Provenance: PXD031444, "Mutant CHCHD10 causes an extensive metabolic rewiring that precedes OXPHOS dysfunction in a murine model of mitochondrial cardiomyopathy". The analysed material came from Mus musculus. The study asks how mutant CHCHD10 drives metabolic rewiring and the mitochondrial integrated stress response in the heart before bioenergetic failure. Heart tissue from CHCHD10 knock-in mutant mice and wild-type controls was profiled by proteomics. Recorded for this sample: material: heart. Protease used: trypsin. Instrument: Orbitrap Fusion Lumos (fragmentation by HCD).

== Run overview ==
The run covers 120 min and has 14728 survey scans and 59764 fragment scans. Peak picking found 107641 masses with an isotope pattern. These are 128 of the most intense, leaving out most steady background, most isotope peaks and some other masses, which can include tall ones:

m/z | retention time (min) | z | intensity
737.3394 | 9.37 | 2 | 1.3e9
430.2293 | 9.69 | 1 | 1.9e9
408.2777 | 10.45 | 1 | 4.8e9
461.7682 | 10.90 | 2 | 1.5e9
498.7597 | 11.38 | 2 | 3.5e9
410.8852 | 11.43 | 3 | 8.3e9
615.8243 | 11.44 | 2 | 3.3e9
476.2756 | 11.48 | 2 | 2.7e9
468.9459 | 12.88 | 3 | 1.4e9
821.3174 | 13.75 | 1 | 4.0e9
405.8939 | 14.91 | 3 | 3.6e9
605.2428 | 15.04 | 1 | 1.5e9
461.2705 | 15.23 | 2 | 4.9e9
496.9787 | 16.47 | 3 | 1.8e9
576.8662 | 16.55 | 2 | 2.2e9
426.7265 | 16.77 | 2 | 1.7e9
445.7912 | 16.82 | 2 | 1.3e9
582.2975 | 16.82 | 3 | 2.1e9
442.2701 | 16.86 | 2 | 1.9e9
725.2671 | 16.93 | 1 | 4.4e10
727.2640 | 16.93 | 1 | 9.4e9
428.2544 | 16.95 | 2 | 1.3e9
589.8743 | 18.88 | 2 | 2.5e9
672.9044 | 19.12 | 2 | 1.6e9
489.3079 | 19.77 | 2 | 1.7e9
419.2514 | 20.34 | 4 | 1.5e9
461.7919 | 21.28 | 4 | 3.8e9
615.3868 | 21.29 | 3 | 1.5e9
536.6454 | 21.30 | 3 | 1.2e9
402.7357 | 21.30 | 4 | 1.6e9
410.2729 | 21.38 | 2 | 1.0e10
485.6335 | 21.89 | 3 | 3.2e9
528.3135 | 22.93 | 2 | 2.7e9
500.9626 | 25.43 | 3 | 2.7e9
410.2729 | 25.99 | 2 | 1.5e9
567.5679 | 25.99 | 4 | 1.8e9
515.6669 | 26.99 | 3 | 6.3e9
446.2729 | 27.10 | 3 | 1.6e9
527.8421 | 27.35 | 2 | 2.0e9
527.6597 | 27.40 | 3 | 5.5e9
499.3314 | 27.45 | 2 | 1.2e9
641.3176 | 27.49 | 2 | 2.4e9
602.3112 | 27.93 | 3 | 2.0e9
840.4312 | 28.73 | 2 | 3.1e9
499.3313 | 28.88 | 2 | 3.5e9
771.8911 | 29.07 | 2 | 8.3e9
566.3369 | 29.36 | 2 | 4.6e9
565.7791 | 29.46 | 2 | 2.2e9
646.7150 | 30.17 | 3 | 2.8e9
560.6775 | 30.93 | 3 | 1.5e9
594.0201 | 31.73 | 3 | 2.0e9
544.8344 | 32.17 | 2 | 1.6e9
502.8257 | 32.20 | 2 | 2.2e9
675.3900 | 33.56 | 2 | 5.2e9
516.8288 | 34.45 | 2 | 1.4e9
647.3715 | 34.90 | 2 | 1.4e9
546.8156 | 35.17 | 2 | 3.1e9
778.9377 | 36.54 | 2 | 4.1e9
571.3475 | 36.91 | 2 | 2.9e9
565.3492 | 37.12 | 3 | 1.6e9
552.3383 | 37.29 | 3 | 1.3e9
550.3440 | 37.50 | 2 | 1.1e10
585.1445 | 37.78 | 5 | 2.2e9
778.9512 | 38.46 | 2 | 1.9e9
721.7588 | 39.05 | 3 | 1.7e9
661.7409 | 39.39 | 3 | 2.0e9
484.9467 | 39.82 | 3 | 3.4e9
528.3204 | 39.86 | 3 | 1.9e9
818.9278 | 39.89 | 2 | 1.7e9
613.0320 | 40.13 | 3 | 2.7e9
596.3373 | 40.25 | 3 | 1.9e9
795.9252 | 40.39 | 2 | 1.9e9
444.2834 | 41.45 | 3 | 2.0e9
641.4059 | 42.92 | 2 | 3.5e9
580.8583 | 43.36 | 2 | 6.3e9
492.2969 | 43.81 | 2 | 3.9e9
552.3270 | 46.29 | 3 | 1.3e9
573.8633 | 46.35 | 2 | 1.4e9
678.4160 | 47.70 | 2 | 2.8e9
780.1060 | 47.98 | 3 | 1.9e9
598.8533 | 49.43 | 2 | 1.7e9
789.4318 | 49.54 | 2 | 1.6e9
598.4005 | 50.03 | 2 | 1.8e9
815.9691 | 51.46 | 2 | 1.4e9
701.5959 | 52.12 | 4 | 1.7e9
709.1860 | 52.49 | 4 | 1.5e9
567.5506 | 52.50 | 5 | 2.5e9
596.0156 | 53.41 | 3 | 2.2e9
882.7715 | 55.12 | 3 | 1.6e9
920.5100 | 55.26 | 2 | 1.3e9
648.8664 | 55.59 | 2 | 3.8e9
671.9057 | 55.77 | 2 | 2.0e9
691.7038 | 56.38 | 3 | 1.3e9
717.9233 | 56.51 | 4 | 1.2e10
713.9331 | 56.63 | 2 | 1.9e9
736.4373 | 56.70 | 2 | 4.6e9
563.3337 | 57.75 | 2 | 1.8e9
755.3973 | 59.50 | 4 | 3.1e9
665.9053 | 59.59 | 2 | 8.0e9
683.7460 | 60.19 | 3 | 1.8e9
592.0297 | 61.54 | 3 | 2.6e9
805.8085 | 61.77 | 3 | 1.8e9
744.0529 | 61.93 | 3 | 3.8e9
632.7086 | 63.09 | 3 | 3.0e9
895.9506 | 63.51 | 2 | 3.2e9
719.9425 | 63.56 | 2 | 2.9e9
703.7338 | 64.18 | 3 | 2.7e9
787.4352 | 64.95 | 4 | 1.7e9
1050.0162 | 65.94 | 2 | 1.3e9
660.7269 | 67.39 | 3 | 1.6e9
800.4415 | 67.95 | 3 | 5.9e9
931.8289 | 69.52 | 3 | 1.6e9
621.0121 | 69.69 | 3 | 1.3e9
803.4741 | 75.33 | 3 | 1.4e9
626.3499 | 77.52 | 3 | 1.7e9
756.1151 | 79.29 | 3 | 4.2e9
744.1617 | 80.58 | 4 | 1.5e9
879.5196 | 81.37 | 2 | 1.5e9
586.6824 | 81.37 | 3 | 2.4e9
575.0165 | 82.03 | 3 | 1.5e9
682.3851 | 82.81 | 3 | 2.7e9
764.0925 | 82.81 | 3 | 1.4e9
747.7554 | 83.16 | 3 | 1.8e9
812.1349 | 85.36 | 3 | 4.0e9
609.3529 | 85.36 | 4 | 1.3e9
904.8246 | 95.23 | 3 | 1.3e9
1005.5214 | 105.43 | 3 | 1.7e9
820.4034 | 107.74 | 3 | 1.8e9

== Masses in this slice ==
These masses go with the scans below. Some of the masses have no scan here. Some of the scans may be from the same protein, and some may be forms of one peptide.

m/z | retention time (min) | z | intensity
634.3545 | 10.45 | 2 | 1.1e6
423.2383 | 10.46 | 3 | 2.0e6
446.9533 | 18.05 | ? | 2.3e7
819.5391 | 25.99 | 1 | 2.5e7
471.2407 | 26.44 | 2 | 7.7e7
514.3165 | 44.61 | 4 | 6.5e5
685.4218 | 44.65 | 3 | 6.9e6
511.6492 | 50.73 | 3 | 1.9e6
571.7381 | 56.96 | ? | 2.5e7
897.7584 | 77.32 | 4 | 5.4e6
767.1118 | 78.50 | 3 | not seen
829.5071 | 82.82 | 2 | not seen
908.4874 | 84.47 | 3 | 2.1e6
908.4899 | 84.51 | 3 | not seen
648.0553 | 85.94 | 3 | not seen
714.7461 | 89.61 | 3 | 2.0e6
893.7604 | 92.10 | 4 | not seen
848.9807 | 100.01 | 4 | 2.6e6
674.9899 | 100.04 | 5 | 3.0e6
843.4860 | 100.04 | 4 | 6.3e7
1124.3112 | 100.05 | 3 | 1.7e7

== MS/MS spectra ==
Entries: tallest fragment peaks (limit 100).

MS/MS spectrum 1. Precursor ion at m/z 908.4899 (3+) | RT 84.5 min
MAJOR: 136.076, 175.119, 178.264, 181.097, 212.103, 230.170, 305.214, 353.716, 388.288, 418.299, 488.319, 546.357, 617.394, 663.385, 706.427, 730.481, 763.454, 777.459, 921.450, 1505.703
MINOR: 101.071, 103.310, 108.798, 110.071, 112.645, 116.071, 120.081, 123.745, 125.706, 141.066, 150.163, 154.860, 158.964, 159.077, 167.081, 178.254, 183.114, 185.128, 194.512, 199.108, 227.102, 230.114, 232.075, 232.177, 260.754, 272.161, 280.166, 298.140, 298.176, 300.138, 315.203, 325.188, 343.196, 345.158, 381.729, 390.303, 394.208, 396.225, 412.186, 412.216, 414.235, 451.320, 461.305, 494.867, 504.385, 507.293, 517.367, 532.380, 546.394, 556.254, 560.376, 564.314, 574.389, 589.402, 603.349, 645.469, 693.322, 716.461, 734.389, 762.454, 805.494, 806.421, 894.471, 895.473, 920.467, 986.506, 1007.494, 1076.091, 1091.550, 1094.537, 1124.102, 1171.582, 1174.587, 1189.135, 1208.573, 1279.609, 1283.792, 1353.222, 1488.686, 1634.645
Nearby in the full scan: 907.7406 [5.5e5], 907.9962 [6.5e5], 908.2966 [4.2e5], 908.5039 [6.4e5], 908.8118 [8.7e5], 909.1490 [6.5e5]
Rank 1: ASALAC(cam)LK(tmtpro)VPEANSSWMDTVIR
Est. probability: 0.90
Peak annotations: 1505.703 y13; 305.214 whole tag; 212.103 b3-18; 706.427 int C(cam)LK(tmtpro); 488.319 y4; 175.119 y1; 777.459 int AC(cam)LK(tmtpro); 805.494 int C(cam)LK(tmtpro)V; 230.114 b3; 1279.609 y11; 315.203 a4; 345.158 int LAC(cam); 325.188 b4-18; 1488.686 y13-17; 920.467 y7; 1208.573 y10; 412.186 int PEAN; 343.196 b4; 603.349 y5; 734.389 y6; 1007.494 y8; 272.161 int SAL; 1094.537 y9; 298.140 int PEA; 159.077 b2; 556.254 b6-18; 396.225 b5-18; 414.235 b5; 141.066 b2-18

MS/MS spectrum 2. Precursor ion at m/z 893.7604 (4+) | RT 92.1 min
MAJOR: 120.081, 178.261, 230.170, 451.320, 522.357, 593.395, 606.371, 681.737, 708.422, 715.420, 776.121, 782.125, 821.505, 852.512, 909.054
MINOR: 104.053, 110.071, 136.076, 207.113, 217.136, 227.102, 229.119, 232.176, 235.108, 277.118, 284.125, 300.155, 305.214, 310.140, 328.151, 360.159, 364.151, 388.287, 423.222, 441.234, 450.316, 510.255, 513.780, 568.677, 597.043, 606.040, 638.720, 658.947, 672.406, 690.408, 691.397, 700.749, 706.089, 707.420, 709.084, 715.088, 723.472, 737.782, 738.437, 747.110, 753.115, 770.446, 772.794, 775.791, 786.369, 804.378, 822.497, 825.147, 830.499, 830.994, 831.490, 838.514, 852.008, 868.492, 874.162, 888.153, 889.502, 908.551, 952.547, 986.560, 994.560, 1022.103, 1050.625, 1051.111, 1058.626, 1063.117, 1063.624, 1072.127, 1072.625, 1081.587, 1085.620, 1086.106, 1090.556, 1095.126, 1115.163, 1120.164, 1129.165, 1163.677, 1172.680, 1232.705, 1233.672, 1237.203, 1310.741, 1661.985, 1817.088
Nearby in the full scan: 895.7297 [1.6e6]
Rank 1: (tmtpro)-FK(tmtpro)K(tmtpro)EEEIPETISFEMLDAAK(tmtpro)
Est. probability: 0.99
Peak annotations: 909.054 b7^2; 451.320 y1; 708.422 y4; 522.357 y2; 852.512 b6^2; 593.395 y3; 715.420 b10^3; 782.125 b12^3; 606.371 b7^3; 681.737 b9^3; 821.505 y5; 120.081 F immonium; 874.162 b14^3; 753.115 b11^3; 568.677 b6^3; 1072.625 b10^2; 1022.103 b9^2; 1163.677 b12-18^2; 952.547 y6; 305.214 whole tag; 207.113 int SF-28; 328.151 int PET; 1063.624 b10-18^2; 360.159 int MLD; 277.118 int FE; 1172.680 b12^2; 310.140 int PET-18; 1120.164 b11-18^2; 1129.165 b11^2; 1310.741 b14^2; 227.102 int PE; 1081.587 y7; 364.151 int SFE; 235.108 int SF; 723.472 b4^2; 104.053 M immonium; 691.397 y4-17; 638.720 b8^3; 690.408 y4-18; 441.234 int IPET; 889.502 precursor-17^4; 1237.203 b13-18^2; 1817.088 b7; 229.119 int LD; 658.947 b3^2; 300.155 int LDA

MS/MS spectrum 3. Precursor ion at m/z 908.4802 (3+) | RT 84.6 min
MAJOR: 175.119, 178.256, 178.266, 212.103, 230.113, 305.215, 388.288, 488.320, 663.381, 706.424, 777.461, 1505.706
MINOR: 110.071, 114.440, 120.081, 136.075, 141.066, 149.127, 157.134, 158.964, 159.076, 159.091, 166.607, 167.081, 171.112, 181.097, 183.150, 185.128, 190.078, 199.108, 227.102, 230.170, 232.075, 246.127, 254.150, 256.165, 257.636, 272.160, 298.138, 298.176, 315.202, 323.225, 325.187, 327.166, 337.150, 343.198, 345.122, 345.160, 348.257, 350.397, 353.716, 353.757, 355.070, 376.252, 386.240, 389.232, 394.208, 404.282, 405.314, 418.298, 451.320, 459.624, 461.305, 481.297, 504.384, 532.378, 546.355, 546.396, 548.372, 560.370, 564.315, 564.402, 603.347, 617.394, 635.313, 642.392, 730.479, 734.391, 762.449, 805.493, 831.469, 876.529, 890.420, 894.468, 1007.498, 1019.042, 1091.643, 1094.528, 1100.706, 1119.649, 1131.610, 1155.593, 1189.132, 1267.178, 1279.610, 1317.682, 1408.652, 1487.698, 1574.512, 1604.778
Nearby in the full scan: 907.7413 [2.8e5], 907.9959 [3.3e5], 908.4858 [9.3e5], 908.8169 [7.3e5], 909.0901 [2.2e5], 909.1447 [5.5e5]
The same precursor as scan 1 and at about the same time. Shared peaks include that scan's y1, y4, y5, y6, y8, y9, y11 and y13.
Rank 1: ASALAC(cam)LK(tmtpro)VPEANSSWMDTVIR
Est. probability: 0.99
Peak annotations: 1505.706 y13; 212.103 b3-18; 305.215 whole tag; 488.320 y4; 706.424 int C(cam)LK(tmtpro); 175.119 y1; 777.461 int AC(cam)LK(tmtpro); 230.113 b3; 343.198 b4; 1279.610 y11; 1007.498 y8; 1094.528 y9; 805.493 int C(cam)LK(tmtpro)V; 1119.649 b8; 345.160 int LAC(cam); 254.150 int SAL-18; 1408.652 y12; 734.391 y6; 325.187 b4-18; 1019.042 y15^2; 1487.698 y13-18; 1604.778 y14; 272.160 int SAL; 141.066 b2-18; 159.076 b2; 1155.593 y17^2; 1317.682 y21-18^2; 315.202 a4; 256.165 int ALA; 603.347 y5; 298.138 int PEA; 159.091 W immonium

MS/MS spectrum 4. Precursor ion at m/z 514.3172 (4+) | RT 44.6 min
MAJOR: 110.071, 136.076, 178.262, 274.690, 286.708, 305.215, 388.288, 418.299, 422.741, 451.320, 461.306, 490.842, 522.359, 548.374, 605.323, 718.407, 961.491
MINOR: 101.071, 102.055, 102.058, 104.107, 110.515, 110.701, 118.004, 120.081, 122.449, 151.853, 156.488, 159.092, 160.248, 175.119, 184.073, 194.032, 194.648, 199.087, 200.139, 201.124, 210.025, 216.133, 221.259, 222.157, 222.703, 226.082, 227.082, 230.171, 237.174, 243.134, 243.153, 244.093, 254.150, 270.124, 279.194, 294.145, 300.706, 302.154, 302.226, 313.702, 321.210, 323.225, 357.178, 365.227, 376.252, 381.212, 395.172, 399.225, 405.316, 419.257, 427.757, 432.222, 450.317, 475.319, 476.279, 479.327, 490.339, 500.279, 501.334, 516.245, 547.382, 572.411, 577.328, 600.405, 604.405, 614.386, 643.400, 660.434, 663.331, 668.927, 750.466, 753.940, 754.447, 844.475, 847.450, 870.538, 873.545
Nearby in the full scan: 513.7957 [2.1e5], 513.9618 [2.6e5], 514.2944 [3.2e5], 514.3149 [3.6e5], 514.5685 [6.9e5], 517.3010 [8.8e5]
Rank 1: (tmtpro)-NGELENIK(tmtpro)PK(tmtpro)
Est. probability: 0.99
Peak annotations: 548.374 y2; 605.323 b3; 451.320 y1; 305.215 whole tag; 490.842 y3^2; 718.407 b4; 274.690 y2^2; 961.491 b6; 102.055 E immonium; 604.405 y5^2; 660.434 int NIK(tmtpro); 847.450 b5; 419.257 b1; 476.279 b2; 577.328 a3; 547.382 y4^2; 754.447 b8^2 M+1; 668.927 y6^2; 357.178 int LEN; 753.940 b8^2

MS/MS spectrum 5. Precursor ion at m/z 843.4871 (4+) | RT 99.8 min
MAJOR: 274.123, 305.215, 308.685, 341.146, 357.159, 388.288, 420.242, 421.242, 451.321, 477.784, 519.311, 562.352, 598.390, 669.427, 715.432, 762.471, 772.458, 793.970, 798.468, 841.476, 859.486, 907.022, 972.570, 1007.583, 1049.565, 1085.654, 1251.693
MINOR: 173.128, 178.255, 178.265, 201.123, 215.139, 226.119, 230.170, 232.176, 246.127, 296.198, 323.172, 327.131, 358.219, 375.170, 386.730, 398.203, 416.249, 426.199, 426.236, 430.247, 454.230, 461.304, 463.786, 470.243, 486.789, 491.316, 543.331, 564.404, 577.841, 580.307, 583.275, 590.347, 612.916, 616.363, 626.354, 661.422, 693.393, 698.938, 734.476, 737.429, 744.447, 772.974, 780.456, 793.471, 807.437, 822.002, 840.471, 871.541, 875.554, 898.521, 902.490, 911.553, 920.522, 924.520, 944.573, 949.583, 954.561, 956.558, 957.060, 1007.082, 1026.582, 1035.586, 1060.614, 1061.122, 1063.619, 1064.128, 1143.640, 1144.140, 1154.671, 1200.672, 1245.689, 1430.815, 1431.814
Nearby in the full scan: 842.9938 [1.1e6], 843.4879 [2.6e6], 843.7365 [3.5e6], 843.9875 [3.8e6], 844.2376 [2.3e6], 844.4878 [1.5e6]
Rank 1: (tmtpro)-DVPVGSIIC(cam)ITVEK(tmtpro)PQDIEAFK(tmtpro)
Est. probability: 0.99
Peak annotations: 519.311 b2; 841.476 b6-18; 859.486 b6; 972.570 b7; 451.321 y1; 1251.693 y8; 305.215 whole tag; 598.390 y2; 715.432 b4; 669.427 y3; 1085.654 b8; 420.242 b1; 772.458 b5; 562.352 int EK(tmtpro); 1007.583 y12^2 M+1; 798.468 y4; 357.159 int C(cam)IT-18; 762.471 int TVEK(tmtpro); 907.022 y10^2; 341.146 int PQD; 274.123 int IC(cam); 246.127 int IC(cam)-28; 911.553 y5; 1007.082 y12^2; 954.561 b7-18; 957.060 y11^2 M+1; 956.558 y11^2; 296.198 int VPV; 1144.140 y14^2 M+1; 661.422 int VEK(tmtpro); 375.170 int C(cam)IT; 1064.128 y13^2 M+1; 1026.582 y6; 226.119 int PQ; 201.123 int SI; 1063.619 y13^2; 1245.689 b9; 616.363 b3; 626.354 y8^2; 944.573 a7; 491.316 a2; 454.230 int PQDI; 173.128 int SI-28; 780.456 y4-18; 583.275 int PQDIE; 215.139 int IT; 1060.614 b14^2; 1143.640 y14^2

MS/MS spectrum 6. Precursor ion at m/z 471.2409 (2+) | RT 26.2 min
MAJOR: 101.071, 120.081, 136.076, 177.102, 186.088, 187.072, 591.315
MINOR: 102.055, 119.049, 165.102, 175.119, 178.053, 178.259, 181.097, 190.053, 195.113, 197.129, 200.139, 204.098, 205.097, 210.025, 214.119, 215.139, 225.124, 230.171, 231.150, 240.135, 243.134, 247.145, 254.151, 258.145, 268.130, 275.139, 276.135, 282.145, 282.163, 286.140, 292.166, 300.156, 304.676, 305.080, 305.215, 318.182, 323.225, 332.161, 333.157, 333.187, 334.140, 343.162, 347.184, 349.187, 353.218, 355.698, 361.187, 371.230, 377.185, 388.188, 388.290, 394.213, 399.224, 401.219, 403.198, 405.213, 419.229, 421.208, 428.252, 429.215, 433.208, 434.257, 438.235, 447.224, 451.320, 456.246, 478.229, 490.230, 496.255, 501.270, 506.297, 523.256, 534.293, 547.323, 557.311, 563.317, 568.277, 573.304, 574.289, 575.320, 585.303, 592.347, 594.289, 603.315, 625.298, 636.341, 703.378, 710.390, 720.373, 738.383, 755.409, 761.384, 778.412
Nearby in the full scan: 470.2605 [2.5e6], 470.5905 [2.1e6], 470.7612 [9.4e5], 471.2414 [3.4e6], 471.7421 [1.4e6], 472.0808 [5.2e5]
Rank 1: unassigned

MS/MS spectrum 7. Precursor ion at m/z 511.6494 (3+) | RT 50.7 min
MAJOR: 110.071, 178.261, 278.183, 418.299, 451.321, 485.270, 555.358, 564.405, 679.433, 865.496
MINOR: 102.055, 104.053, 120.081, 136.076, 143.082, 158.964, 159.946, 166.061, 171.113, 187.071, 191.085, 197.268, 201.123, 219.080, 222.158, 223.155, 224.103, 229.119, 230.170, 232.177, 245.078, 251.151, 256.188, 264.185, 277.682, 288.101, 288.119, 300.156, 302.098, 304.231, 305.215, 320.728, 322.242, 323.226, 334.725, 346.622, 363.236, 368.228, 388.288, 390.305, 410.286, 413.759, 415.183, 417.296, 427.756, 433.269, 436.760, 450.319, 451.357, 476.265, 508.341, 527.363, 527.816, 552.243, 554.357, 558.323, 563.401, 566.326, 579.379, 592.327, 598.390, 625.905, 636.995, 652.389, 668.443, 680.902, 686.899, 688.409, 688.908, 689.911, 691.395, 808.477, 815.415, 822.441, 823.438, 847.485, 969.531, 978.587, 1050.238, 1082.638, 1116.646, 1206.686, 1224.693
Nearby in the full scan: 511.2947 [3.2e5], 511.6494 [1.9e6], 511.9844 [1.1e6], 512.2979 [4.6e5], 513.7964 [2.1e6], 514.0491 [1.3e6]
Rank 1: (tmtpro)-IHLGEDLK(tmtpro)
Est. probability: 0.99
Peak annotations: 418.299 b1; 555.358 b2; 278.183 b2^2; 451.321 y1; 110.071 H immonium; 865.496 y5; 485.270 b6^2; 564.405 y2; 679.433 y3; 390.305 a1; 305.215 whole tag; 363.236 b4^2; 527.363 a2; 427.756 b5^2; 334.725 b3^2; 808.477 y4; 969.531 b6; 302.098 int GED; 978.587 y6; 415.183 int LGED; 251.151 int HL; 223.155 int HL-28; 558.323 y7^2; 171.113 int LG; 201.123 int DL-28; 847.485 y5-18; 668.443 b3; 476.265 b6-18^2; 187.071 int GE; 300.156 int LGE; 245.078 int ED; 102.055 E immonium; 229.119 int DL

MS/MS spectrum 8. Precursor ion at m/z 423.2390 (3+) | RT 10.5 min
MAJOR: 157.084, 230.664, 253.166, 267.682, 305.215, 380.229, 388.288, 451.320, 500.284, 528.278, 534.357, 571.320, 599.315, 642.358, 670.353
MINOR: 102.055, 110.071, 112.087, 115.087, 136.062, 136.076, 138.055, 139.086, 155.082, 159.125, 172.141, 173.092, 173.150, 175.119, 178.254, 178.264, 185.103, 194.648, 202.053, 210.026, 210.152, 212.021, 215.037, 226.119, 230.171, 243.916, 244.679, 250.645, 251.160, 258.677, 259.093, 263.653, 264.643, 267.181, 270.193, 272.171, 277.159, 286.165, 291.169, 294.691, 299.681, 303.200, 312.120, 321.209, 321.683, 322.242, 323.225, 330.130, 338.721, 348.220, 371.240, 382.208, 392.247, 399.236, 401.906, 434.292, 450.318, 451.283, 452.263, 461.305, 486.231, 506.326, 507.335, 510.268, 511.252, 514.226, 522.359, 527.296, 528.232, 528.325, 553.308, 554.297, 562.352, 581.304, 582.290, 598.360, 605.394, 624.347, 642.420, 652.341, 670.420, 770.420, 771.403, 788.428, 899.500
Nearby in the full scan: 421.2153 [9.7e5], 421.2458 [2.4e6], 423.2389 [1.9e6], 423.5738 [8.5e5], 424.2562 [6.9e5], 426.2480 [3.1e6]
Rank 1: LREEAAM(ox)K(tmtpro)
Est. probability: 0.99
Peak annotations: 451.320 y1; 599.315 b5; 670.353 b6; 528.278 b4; 642.358 a6; 305.215 whole tag; 267.682 y2-64^2; 571.320 a5; 500.284 a4; 534.357 y2-64; 253.166 b2-17; 270.193 b2; 399.236 b3; 598.360 y2; 382.208 b3-17; 371.240 a3; 291.169 y2-17^2; 581.304 b5-18; 652.341 b6-18; 299.681 y2^2; 511.252 b4-17; 401.906 precursor-64^3; 605.394 y3-64; 102.055 E immonium; 312.120 int EEA-18; 582.290 b5-17; 486.231 int REEA; 330.130 int EEA; 434.292 y1-17; 264.643 b4^2; 112.087 R-17 immonium; 510.268 b4-18

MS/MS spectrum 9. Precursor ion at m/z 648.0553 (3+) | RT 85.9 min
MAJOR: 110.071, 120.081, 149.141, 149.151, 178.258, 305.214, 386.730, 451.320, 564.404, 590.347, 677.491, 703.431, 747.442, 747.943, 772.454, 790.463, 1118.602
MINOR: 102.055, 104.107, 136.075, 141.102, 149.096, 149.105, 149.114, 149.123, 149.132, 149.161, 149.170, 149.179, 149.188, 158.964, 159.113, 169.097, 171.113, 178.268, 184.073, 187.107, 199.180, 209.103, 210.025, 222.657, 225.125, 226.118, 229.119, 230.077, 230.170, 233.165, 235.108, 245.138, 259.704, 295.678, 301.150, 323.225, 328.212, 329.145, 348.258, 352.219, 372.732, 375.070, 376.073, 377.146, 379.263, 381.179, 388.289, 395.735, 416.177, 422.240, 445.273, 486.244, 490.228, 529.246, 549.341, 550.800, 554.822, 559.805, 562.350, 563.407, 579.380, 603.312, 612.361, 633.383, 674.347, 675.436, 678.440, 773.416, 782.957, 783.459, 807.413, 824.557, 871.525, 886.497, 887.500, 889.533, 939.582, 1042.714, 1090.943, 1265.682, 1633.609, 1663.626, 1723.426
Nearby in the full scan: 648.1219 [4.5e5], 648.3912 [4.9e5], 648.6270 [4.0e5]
Rank 1: (tmtpro)-GK(succ)ISVNDFIIK(tmtpro)
Est. probability: 0.90
Peak annotations: 564.404 y2; 451.320 y1; 590.347 b2; 703.431 b3; 120.081 F immonium; 386.730 b4-18^2; 1118.602 b7; 772.454 b4-18; 790.463 b4; 677.491 y3; 305.214 whole tag; 559.805 b7^2; 395.735 b4^2; 889.533 b5; 416.177 int SVND; 562.350 a2; 230.077 int ND; 490.228 int NDFI; 550.800 b7-18^2; 295.678 b2^2; 159.113 int SV-28; 352.219 b3^2; 187.107 int SV; 824.557 y4; 871.525 b5-18; 329.145 int VND; 939.582 y5; 377.146 int NDF; 169.097 int SV-18; 301.150 int SVN; 675.436 a3; 445.273 b5^2

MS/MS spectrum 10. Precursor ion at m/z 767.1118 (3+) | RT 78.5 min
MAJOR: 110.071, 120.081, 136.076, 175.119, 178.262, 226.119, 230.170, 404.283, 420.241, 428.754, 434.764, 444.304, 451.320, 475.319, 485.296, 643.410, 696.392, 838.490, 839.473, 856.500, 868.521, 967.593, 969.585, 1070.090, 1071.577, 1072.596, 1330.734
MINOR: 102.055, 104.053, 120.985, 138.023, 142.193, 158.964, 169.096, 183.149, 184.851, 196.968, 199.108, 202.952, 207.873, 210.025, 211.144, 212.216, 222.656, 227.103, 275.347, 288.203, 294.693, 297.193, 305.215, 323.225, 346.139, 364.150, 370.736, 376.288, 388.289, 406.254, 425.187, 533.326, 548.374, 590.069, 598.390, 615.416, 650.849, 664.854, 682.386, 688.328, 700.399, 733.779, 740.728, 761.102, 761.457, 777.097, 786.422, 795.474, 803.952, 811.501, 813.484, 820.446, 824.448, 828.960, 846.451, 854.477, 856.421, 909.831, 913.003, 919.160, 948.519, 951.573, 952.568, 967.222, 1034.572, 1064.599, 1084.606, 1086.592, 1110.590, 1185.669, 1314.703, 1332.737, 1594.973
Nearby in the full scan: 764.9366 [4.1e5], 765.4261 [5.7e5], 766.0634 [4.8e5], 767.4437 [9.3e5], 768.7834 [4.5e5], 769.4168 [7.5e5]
Rank 1: (tmtpro)-VAPAPAGVFTDIPISN(deam)IRR
Est. probability: 0.95
Peak annotations: 643.410 b4; 485.296 y8^2; 475.319 b2; 428.754 y7^2; 226.119 int PAG; 856.500 y7; 404.283 b1; 175.119 y1; 444.304 y3; 120.081 F immonium; 969.585 y8; 868.521 b7; 839.473 y7-17; 420.241 y7-17^2; 967.593 b8; 1330.734 b11; 838.490 y7-18; 305.215 whole tag; 913.003 y17^2; 948.519 y18^2; 222.656 y3^2; 376.288 a1; 828.960 y15^2; 682.386 int PISN(deam)IR; 811.501 b6; 1084.606 y9; 761.102 precursor-18^3; 615.416 a4; 1332.737 y11; 211.144 int IP; 169.096 int AP; 1185.669 y10; 820.446 y15-17^2; 951.573 y8-18; 183.149 int IP-28; 346.139 int FTD-18; 364.150 int FTD

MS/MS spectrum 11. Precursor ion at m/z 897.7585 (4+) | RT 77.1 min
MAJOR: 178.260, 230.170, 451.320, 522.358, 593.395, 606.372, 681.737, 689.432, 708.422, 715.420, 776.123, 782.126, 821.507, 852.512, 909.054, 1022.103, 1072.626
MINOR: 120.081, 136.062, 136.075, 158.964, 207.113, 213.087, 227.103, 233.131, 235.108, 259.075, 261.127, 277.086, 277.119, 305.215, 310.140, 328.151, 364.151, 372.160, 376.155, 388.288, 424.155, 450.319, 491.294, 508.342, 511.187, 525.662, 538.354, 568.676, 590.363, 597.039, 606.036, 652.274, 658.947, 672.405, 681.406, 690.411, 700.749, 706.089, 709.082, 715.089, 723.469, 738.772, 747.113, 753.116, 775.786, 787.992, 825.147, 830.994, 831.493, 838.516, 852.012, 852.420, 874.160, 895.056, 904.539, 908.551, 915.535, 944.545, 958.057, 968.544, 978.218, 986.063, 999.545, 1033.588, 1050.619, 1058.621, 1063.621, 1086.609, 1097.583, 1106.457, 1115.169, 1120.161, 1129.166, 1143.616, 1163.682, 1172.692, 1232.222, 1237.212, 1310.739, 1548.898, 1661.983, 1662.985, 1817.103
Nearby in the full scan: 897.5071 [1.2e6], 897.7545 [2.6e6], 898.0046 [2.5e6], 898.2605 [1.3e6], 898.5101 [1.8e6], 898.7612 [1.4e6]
Relative to scan 2, the neutral mass is about 15.99 Da heavier. The peaks in common include that scan's b12^3, b14^2, b14^3, y1, y2, y3, y4 and y5. Moved by the same mass: scan 2's y6 to 968.544, y7 to 1097.583.
Rank 1: (tmtpro)-FK(tmtpro)K(tmtpro)EEEIPETISFEM(ox)LDAAK(tmtpro)
Est. probability: 0.99
Peak annotations: 909.054 b7^2; 451.320 y1; 522.358 y2; 708.422 y4; 852.512 b6^2; 593.395 y3; 715.420 b10^3; 606.372 b7^3; 1022.103 b9^2; 821.507 y5; 782.126 b12^3; 681.737 b9^3; 1072.626 b10^2; 120.081 F immonium; 1063.621 b10-18^2; 1163.682 b12-18^2; 874.160 b14^3; 1172.692 b12^2; 568.676 b6^3; 277.086 int EM(ox); 305.215 whole tag; 259.075 int EM(ox)-18; 904.539 y6-64; 753.116 b11^3; 233.131 int M(ox)L-28; 207.113 int SF-28; 1129.166 b11^2; 376.155 int M(ox)LD; 328.151 int PET; 364.151 int SFE; 424.155 int FEM(ox); 511.187 int SFEM(ox); 261.127 int M(ox)L; 235.108 int SF; 1120.161 b11-18^2; 1817.103 b7; 787.992 b5^2; 723.469 b4^2; 227.103 int PE; 968.544 y6; 277.119 int FE; 658.947 b3^2; 310.140 int PET-18; 690.411 y4-18; 1310.739 b14^2; 525.662 b5^3; 1033.588 y7-64; 1237.212 b13-18^2; 1097.583 y7

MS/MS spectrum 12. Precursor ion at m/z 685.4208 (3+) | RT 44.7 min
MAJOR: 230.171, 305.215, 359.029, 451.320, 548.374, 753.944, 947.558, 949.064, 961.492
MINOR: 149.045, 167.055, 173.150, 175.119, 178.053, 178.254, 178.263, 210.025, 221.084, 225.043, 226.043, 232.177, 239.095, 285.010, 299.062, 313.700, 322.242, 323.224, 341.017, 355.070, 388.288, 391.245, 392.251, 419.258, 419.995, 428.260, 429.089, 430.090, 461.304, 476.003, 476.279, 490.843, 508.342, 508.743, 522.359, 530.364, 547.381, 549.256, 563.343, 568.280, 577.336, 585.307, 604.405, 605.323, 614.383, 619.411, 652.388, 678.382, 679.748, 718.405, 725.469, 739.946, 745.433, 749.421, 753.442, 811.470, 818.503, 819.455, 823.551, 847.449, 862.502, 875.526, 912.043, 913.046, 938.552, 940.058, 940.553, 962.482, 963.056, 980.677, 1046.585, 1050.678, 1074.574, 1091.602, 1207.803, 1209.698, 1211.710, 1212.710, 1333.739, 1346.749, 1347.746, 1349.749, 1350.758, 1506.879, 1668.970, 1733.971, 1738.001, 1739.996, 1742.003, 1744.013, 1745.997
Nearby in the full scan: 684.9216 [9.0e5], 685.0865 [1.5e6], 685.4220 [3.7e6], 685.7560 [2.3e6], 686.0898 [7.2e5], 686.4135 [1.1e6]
The same neutral mass as scan 4, in a different charge state and at about the same time. Recurring here: scan 4's b5, b6, b8^2, y1, y2, y3^2, y4^2 and y5^2.
Rank 1: (tmtpro)-NGELENIK(tmtpro)PK(tmtpro)
Est. probability: 0.99
Peak annotations: 548.374 y2; 753.944 b8^2; 451.320 y1; 961.492 b6; 305.215 whole tag; 1074.574 b7; 605.323 b3; 847.449 b5; 980.677 y3; 718.405 b4; 679.748 precursor-17^3; 547.381 y4^2; 419.258 b1; 490.843 y3^2; 530.364 y2-18; 1046.585 a7; 604.405 y5^2; 1207.803 y5; 1506.879 b8; 476.279 b2; 725.469 y7^2; 818.503 y9^2; 745.433 b8-17^2; 819.455 a5

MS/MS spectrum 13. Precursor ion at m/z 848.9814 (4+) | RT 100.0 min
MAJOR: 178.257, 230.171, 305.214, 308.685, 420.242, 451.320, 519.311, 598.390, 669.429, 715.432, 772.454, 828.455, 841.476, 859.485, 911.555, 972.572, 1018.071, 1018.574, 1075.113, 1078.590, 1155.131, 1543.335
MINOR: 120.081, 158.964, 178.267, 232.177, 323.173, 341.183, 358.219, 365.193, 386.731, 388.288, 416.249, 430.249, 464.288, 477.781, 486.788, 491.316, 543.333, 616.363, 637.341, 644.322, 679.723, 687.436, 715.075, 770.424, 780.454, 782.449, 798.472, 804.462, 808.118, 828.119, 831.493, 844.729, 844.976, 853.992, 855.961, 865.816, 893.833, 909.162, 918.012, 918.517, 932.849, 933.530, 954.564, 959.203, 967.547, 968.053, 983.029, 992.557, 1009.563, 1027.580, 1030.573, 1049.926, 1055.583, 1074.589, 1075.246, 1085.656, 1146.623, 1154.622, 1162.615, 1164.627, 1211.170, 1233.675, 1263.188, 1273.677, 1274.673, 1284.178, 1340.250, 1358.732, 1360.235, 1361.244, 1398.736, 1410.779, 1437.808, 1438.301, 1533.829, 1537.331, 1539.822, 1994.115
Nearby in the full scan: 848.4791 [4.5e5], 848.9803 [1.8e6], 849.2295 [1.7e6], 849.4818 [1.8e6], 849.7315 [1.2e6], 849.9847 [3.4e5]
Against scan 5, this peptide measures about 21.98 Da heavier. Recurring here: scan 5's b6, b7, b8, y1, y2, y3, y4 and y5. Shifted by that mass, divided by the ion's charge: that scan's y8 to 1273.677, y8^2 to 637.341, y10^2 to 918.012, y11^2 to 967.547, y12^2 to 1018.071.
Rank 1: (tmtpro)-DVPVGSIIC(cam)ITVEK(tmtpro)PQDIEAFK(tmtpro) plus a sodium ion in place of a proton (+21.982 Da), site not determined
Est. probability: 0.90
Peak annotations: 519.311 b2; 420.242 b1; 859.485 b6; 841.476 b6-18; 1155.131 y14^2 M+1; 1018.574 y12^2 M+1; 451.320 y1; 911.555 y5; 972.572 b7; 1018.071 y12^2; 669.429 y3; 715.432 b4; 598.390 y2; 305.214 whole tag; 772.454 b5; 1154.622 y14^2; 798.472 y4; 1211.170 y15^2; 1438.301 y20^2 M+1; 1085.656 b8; 1274.673 y8 M+1; 491.316 a2; 1273.677 y8; 968.053 y11^2 M+1; 918.517 y10^2 M+1; 844.976 y9-17^2; 967.547 y11^2; 918.012 y10^2; 954.564 b7-18; 831.493 a6; 616.363 b3; 637.341 y8^2; 844.729 precursor-17^4; 1009.563 y12-17^2; 1437.808 y20^2; 780.454 y4-18; 120.081 F immonium; 687.436 a4; 341.183 int PVGS

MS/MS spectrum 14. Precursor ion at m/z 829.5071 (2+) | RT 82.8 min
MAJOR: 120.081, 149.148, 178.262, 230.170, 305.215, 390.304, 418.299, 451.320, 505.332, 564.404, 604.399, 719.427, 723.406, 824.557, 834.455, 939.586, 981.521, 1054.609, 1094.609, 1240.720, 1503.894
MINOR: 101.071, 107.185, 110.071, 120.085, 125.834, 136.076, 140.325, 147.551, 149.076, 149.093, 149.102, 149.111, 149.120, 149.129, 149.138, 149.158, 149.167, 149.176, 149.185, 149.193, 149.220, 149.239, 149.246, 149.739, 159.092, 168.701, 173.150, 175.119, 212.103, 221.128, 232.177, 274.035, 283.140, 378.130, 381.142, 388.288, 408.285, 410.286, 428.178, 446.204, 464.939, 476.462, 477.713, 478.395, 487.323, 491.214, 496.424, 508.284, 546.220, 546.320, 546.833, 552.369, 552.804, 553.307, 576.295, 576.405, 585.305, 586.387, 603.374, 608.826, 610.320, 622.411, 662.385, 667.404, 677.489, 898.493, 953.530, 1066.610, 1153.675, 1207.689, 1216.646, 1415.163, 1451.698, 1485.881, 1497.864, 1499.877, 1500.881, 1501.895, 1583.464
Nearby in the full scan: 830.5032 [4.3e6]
Against scan 9, this peptide measures about 284.14 Da lighter. The peaks in common include that scan's y1, y2, y3, y4 and y5. Moved by the same mass: that scan's b7 to 834.455 (b5 here).
Rank 1: (tmtpro)-ISVN(deam)DFIIK(tmtpro)
Est. probability: 0.99
Peak annotations: 451.320 y1; 418.299 b1; 505.332 b2; 564.404 y2; 305.215 whole tag; 981.521 b6; 390.304 a1; 1054.609 y6; 719.427 b4; 939.586 y5; 834.455 b5; 1094.609 b7; 824.557 y4; 604.399 b3; 1240.720 y8; 120.081 F immonium; 1207.689 b8; 677.489 y3; 586.387 b3-18; 576.405 a3; 1066.610 a7; 487.323 b2-18; 378.130 int N(deam)DF; 953.530 a6; 491.214 int N(deam)DFI; 1153.675 y7

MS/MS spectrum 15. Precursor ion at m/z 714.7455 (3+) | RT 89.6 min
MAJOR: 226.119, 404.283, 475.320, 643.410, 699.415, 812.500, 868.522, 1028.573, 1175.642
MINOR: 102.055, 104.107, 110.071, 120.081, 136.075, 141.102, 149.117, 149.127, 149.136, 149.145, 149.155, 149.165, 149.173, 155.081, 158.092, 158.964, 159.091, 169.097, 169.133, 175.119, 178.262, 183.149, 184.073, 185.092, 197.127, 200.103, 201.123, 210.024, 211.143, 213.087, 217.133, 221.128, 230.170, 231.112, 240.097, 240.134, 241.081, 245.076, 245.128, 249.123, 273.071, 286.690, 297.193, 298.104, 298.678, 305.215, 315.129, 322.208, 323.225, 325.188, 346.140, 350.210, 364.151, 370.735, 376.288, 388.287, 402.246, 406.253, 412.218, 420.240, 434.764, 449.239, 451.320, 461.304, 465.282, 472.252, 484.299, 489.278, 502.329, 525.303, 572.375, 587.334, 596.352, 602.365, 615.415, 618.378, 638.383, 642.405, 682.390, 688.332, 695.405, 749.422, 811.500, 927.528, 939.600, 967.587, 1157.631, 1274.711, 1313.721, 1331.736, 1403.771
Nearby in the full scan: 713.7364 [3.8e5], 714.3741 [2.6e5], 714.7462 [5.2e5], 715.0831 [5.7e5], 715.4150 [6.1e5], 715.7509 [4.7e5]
Compared with scan 10, this peptide measures about 157.10 Da lighter. The peaks in common include scan 10's b1, b2, b4, b6, b7, b8 and y1. Shifted by that mass, divided by the ion's charge: scan 10's y7 to 699.415 (y6 here), y7^2 to 350.210 (y6^2 here), y8 to 812.500 (y7 here), y9 to 927.528 (y8 here), y10 to 1028.573 (y9 here).
Rank 1: (tmtpro)-VAPAPAGVFTDIPISNIR
Est. probability: 0.99
Peak annotations: 643.410 b4; 699.415 y6; 868.522 b7; 475.320 b2; 226.119 int PAG; 812.500 y7; 404.283 b1; 1175.642 y10; 1028.573 y9; 120.081 F immonium; 927.528 y8; 169.097 int AP; 967.587 b8; 615.415 a4; 175.119 y1; 305.215 whole tag; 346.140 int FTD-18; 489.278 y4; 811.500 b6; 364.151 int FTD; 325.188 int PAGV; 141.102 int AP-28; 572.375 b3; 183.149 int IP-28; 412.218 int PISN; 682.390 y6-17; 1331.736 y12; 249.123 int FT; 525.303 int PISNI; 350.210 y6^2; 211.143 int IP; 376.288 a1; 1157.631 y10-18; 231.112 int FT-18; 402.246 y3; 602.365 y5; 1274.711 y11; 472.252 y4-17; 1313.721 y12-18; 221.128 int FT-28; 939.600 a8; 201.123 int IS; 240.134 int APA; 158.092 y1-17

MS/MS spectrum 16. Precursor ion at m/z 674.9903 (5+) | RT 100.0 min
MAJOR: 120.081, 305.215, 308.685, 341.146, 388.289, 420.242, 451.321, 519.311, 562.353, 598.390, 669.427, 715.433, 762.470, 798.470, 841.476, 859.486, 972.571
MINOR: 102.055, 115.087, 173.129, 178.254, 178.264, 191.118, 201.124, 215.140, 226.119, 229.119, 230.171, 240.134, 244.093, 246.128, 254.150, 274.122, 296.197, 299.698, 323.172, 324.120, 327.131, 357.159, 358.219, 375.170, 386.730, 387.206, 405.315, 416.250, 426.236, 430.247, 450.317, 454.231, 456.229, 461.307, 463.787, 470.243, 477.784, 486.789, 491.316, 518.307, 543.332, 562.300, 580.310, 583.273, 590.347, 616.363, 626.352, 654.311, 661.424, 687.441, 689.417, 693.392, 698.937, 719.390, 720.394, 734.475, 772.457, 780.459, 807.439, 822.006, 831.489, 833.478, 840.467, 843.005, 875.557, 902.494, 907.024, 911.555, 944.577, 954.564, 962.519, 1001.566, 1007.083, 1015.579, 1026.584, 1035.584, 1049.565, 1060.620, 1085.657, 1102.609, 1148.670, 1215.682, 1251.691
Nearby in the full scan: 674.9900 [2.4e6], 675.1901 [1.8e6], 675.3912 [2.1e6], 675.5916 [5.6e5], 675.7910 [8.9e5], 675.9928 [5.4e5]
Same neutral mass as scan 5, in a different charge state and at about the same time. The peaks in common include that scan's y3, y4, y5, y6, y8, y8^2, y10^2 and y12^2.
Rank 1: (tmtpro)-DVPVGSIIC(cam)ITVEK(tmtpro)PQDIEAFK(tmtpro)
Est. probability: 0.99
Peak annotations: 519.311 b2; 451.321 y1; 841.476 b6-18; 598.390 y2; 341.146 int PQD; 859.486 b6; 669.427 y3; 562.353 int EK(tmtpro); 798.470 y4; 120.081 F immonium; 420.242 b1; 305.215 whole tag; 972.571 b7; 762.470 int TVEK(tmtpro); 715.433 b4; 772.457 b5; 274.122 int IC(cam); 246.128 int IC(cam)-28; 226.119 int PQ; 357.159 int C(cam)IT-18; 1251.691 y8; 1085.657 b8; 661.424 int VEK(tmtpro); 201.124 int SI; 299.698 y2^2; 454.231 int PQDI; 911.555 y5; 583.273 int PQDIE; 954.564 b7-18; 491.316 a2; 173.129 int SI-28; 375.170 int C(cam)IT; 1026.584 y6; 907.024 y10^2; 296.197 int VPV; 780.459 y4-18; 626.352 y8^2; 215.140 int IT; 687.441 a4; 1007.083 y12^2; 244.093 int QD; 654.311 int PQDIEA; 1060.620 b14^2; 387.206 int IIC(cam); 831.489 a6; 229.119 int VE; 254.150 int PVG; 616.363 b3; 944.577 a7; 102.055 E immonium

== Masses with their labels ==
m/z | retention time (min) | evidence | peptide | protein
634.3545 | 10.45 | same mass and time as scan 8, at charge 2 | LREEAAM(ox)K(tmtpro) | Fam162a
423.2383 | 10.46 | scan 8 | LREEAAM(ox)K(tmtpro) | Fam162a
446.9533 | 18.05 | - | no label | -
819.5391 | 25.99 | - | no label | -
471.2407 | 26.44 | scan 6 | no label | -
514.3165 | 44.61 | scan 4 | (tmtpro)-NGELENIK(tmtpro)PK(tmtpro) | Pafah1b2
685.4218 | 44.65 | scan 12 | (tmtpro)-NGELENIK(tmtpro)PK(tmtpro) | Pafah1b2
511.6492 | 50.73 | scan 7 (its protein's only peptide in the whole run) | (tmtpro)-IHLGEDLK(tmtpro) | Mul1 (rests on one peptide)
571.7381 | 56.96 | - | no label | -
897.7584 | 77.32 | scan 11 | (tmtpro)-FK(tmtpro)K(tmtpro)EEEIPETISFEM(ox)LDAAK(tmtpro) | Fam162a
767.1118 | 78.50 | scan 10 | (tmtpro)-VAPAPAGVFTDIPISN(deam)IRR | Dlat
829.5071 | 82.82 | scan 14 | (tmtpro)-ISVN(deam)DFIIK(tmtpro) | Dlat
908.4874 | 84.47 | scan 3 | ASALAC(cam)LK(tmtpro)VPEANSSWMDTVIR | Dlat
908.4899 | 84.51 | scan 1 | ASALAC(cam)LK(tmtpro)VPEANSSWMDTVIR | Dlat
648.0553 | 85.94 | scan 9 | (tmtpro)-GK(succ)ISVNDFIIK(tmtpro) | Dlat
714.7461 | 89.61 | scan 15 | (tmtpro)-VAPAPAGVFTDIPISNIR | Dlat
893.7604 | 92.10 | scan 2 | (tmtpro)-FK(tmtpro)K(tmtpro)EEEIPETISFEMLDAAK(tmtpro) | Fam162a
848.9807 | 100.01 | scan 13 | (tmtpro)-DVPVGSIIC(cam)ITVEK(tmtpro)PQDIEAFK(tmtpro) with a sodium ion in place of a proton (+21.982 Da); the site is not settled | Dlat
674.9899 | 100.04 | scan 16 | (tmtpro)-DVPVGSIIC(cam)ITVEK(tmtpro)PQDIEAFK(tmtpro) | Dlat
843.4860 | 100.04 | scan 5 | (tmtpro)-DVPVGSIIC(cam)ITVEK(tmtpro)PQDIEAFK(tmtpro) | Dlat
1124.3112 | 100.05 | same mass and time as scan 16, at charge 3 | (tmtpro)-DVPVGSIIC(cam)ITVEK(tmtpro)PQDIEAFK(tmtpro) | Dlat

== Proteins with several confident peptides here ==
- Scans 1, 3, 5, 9, 10, 13, 14, 15 and 16: 6 peptides of Dihydrolipoyllysine-residue acetyltransferase component of pyruvate dehydrogenase complex, mitochondrial (Dlat, Q8BMF4). These scans cover residues 155-176, 407-425 and 467-499 of its 642 residues.
- Scans 2, 8 and 11: 2 peptides of Protein FAM162A (Fam162a, Q9D6U8). These scans cover residues 78-97 and 144-151 of its 155 residues.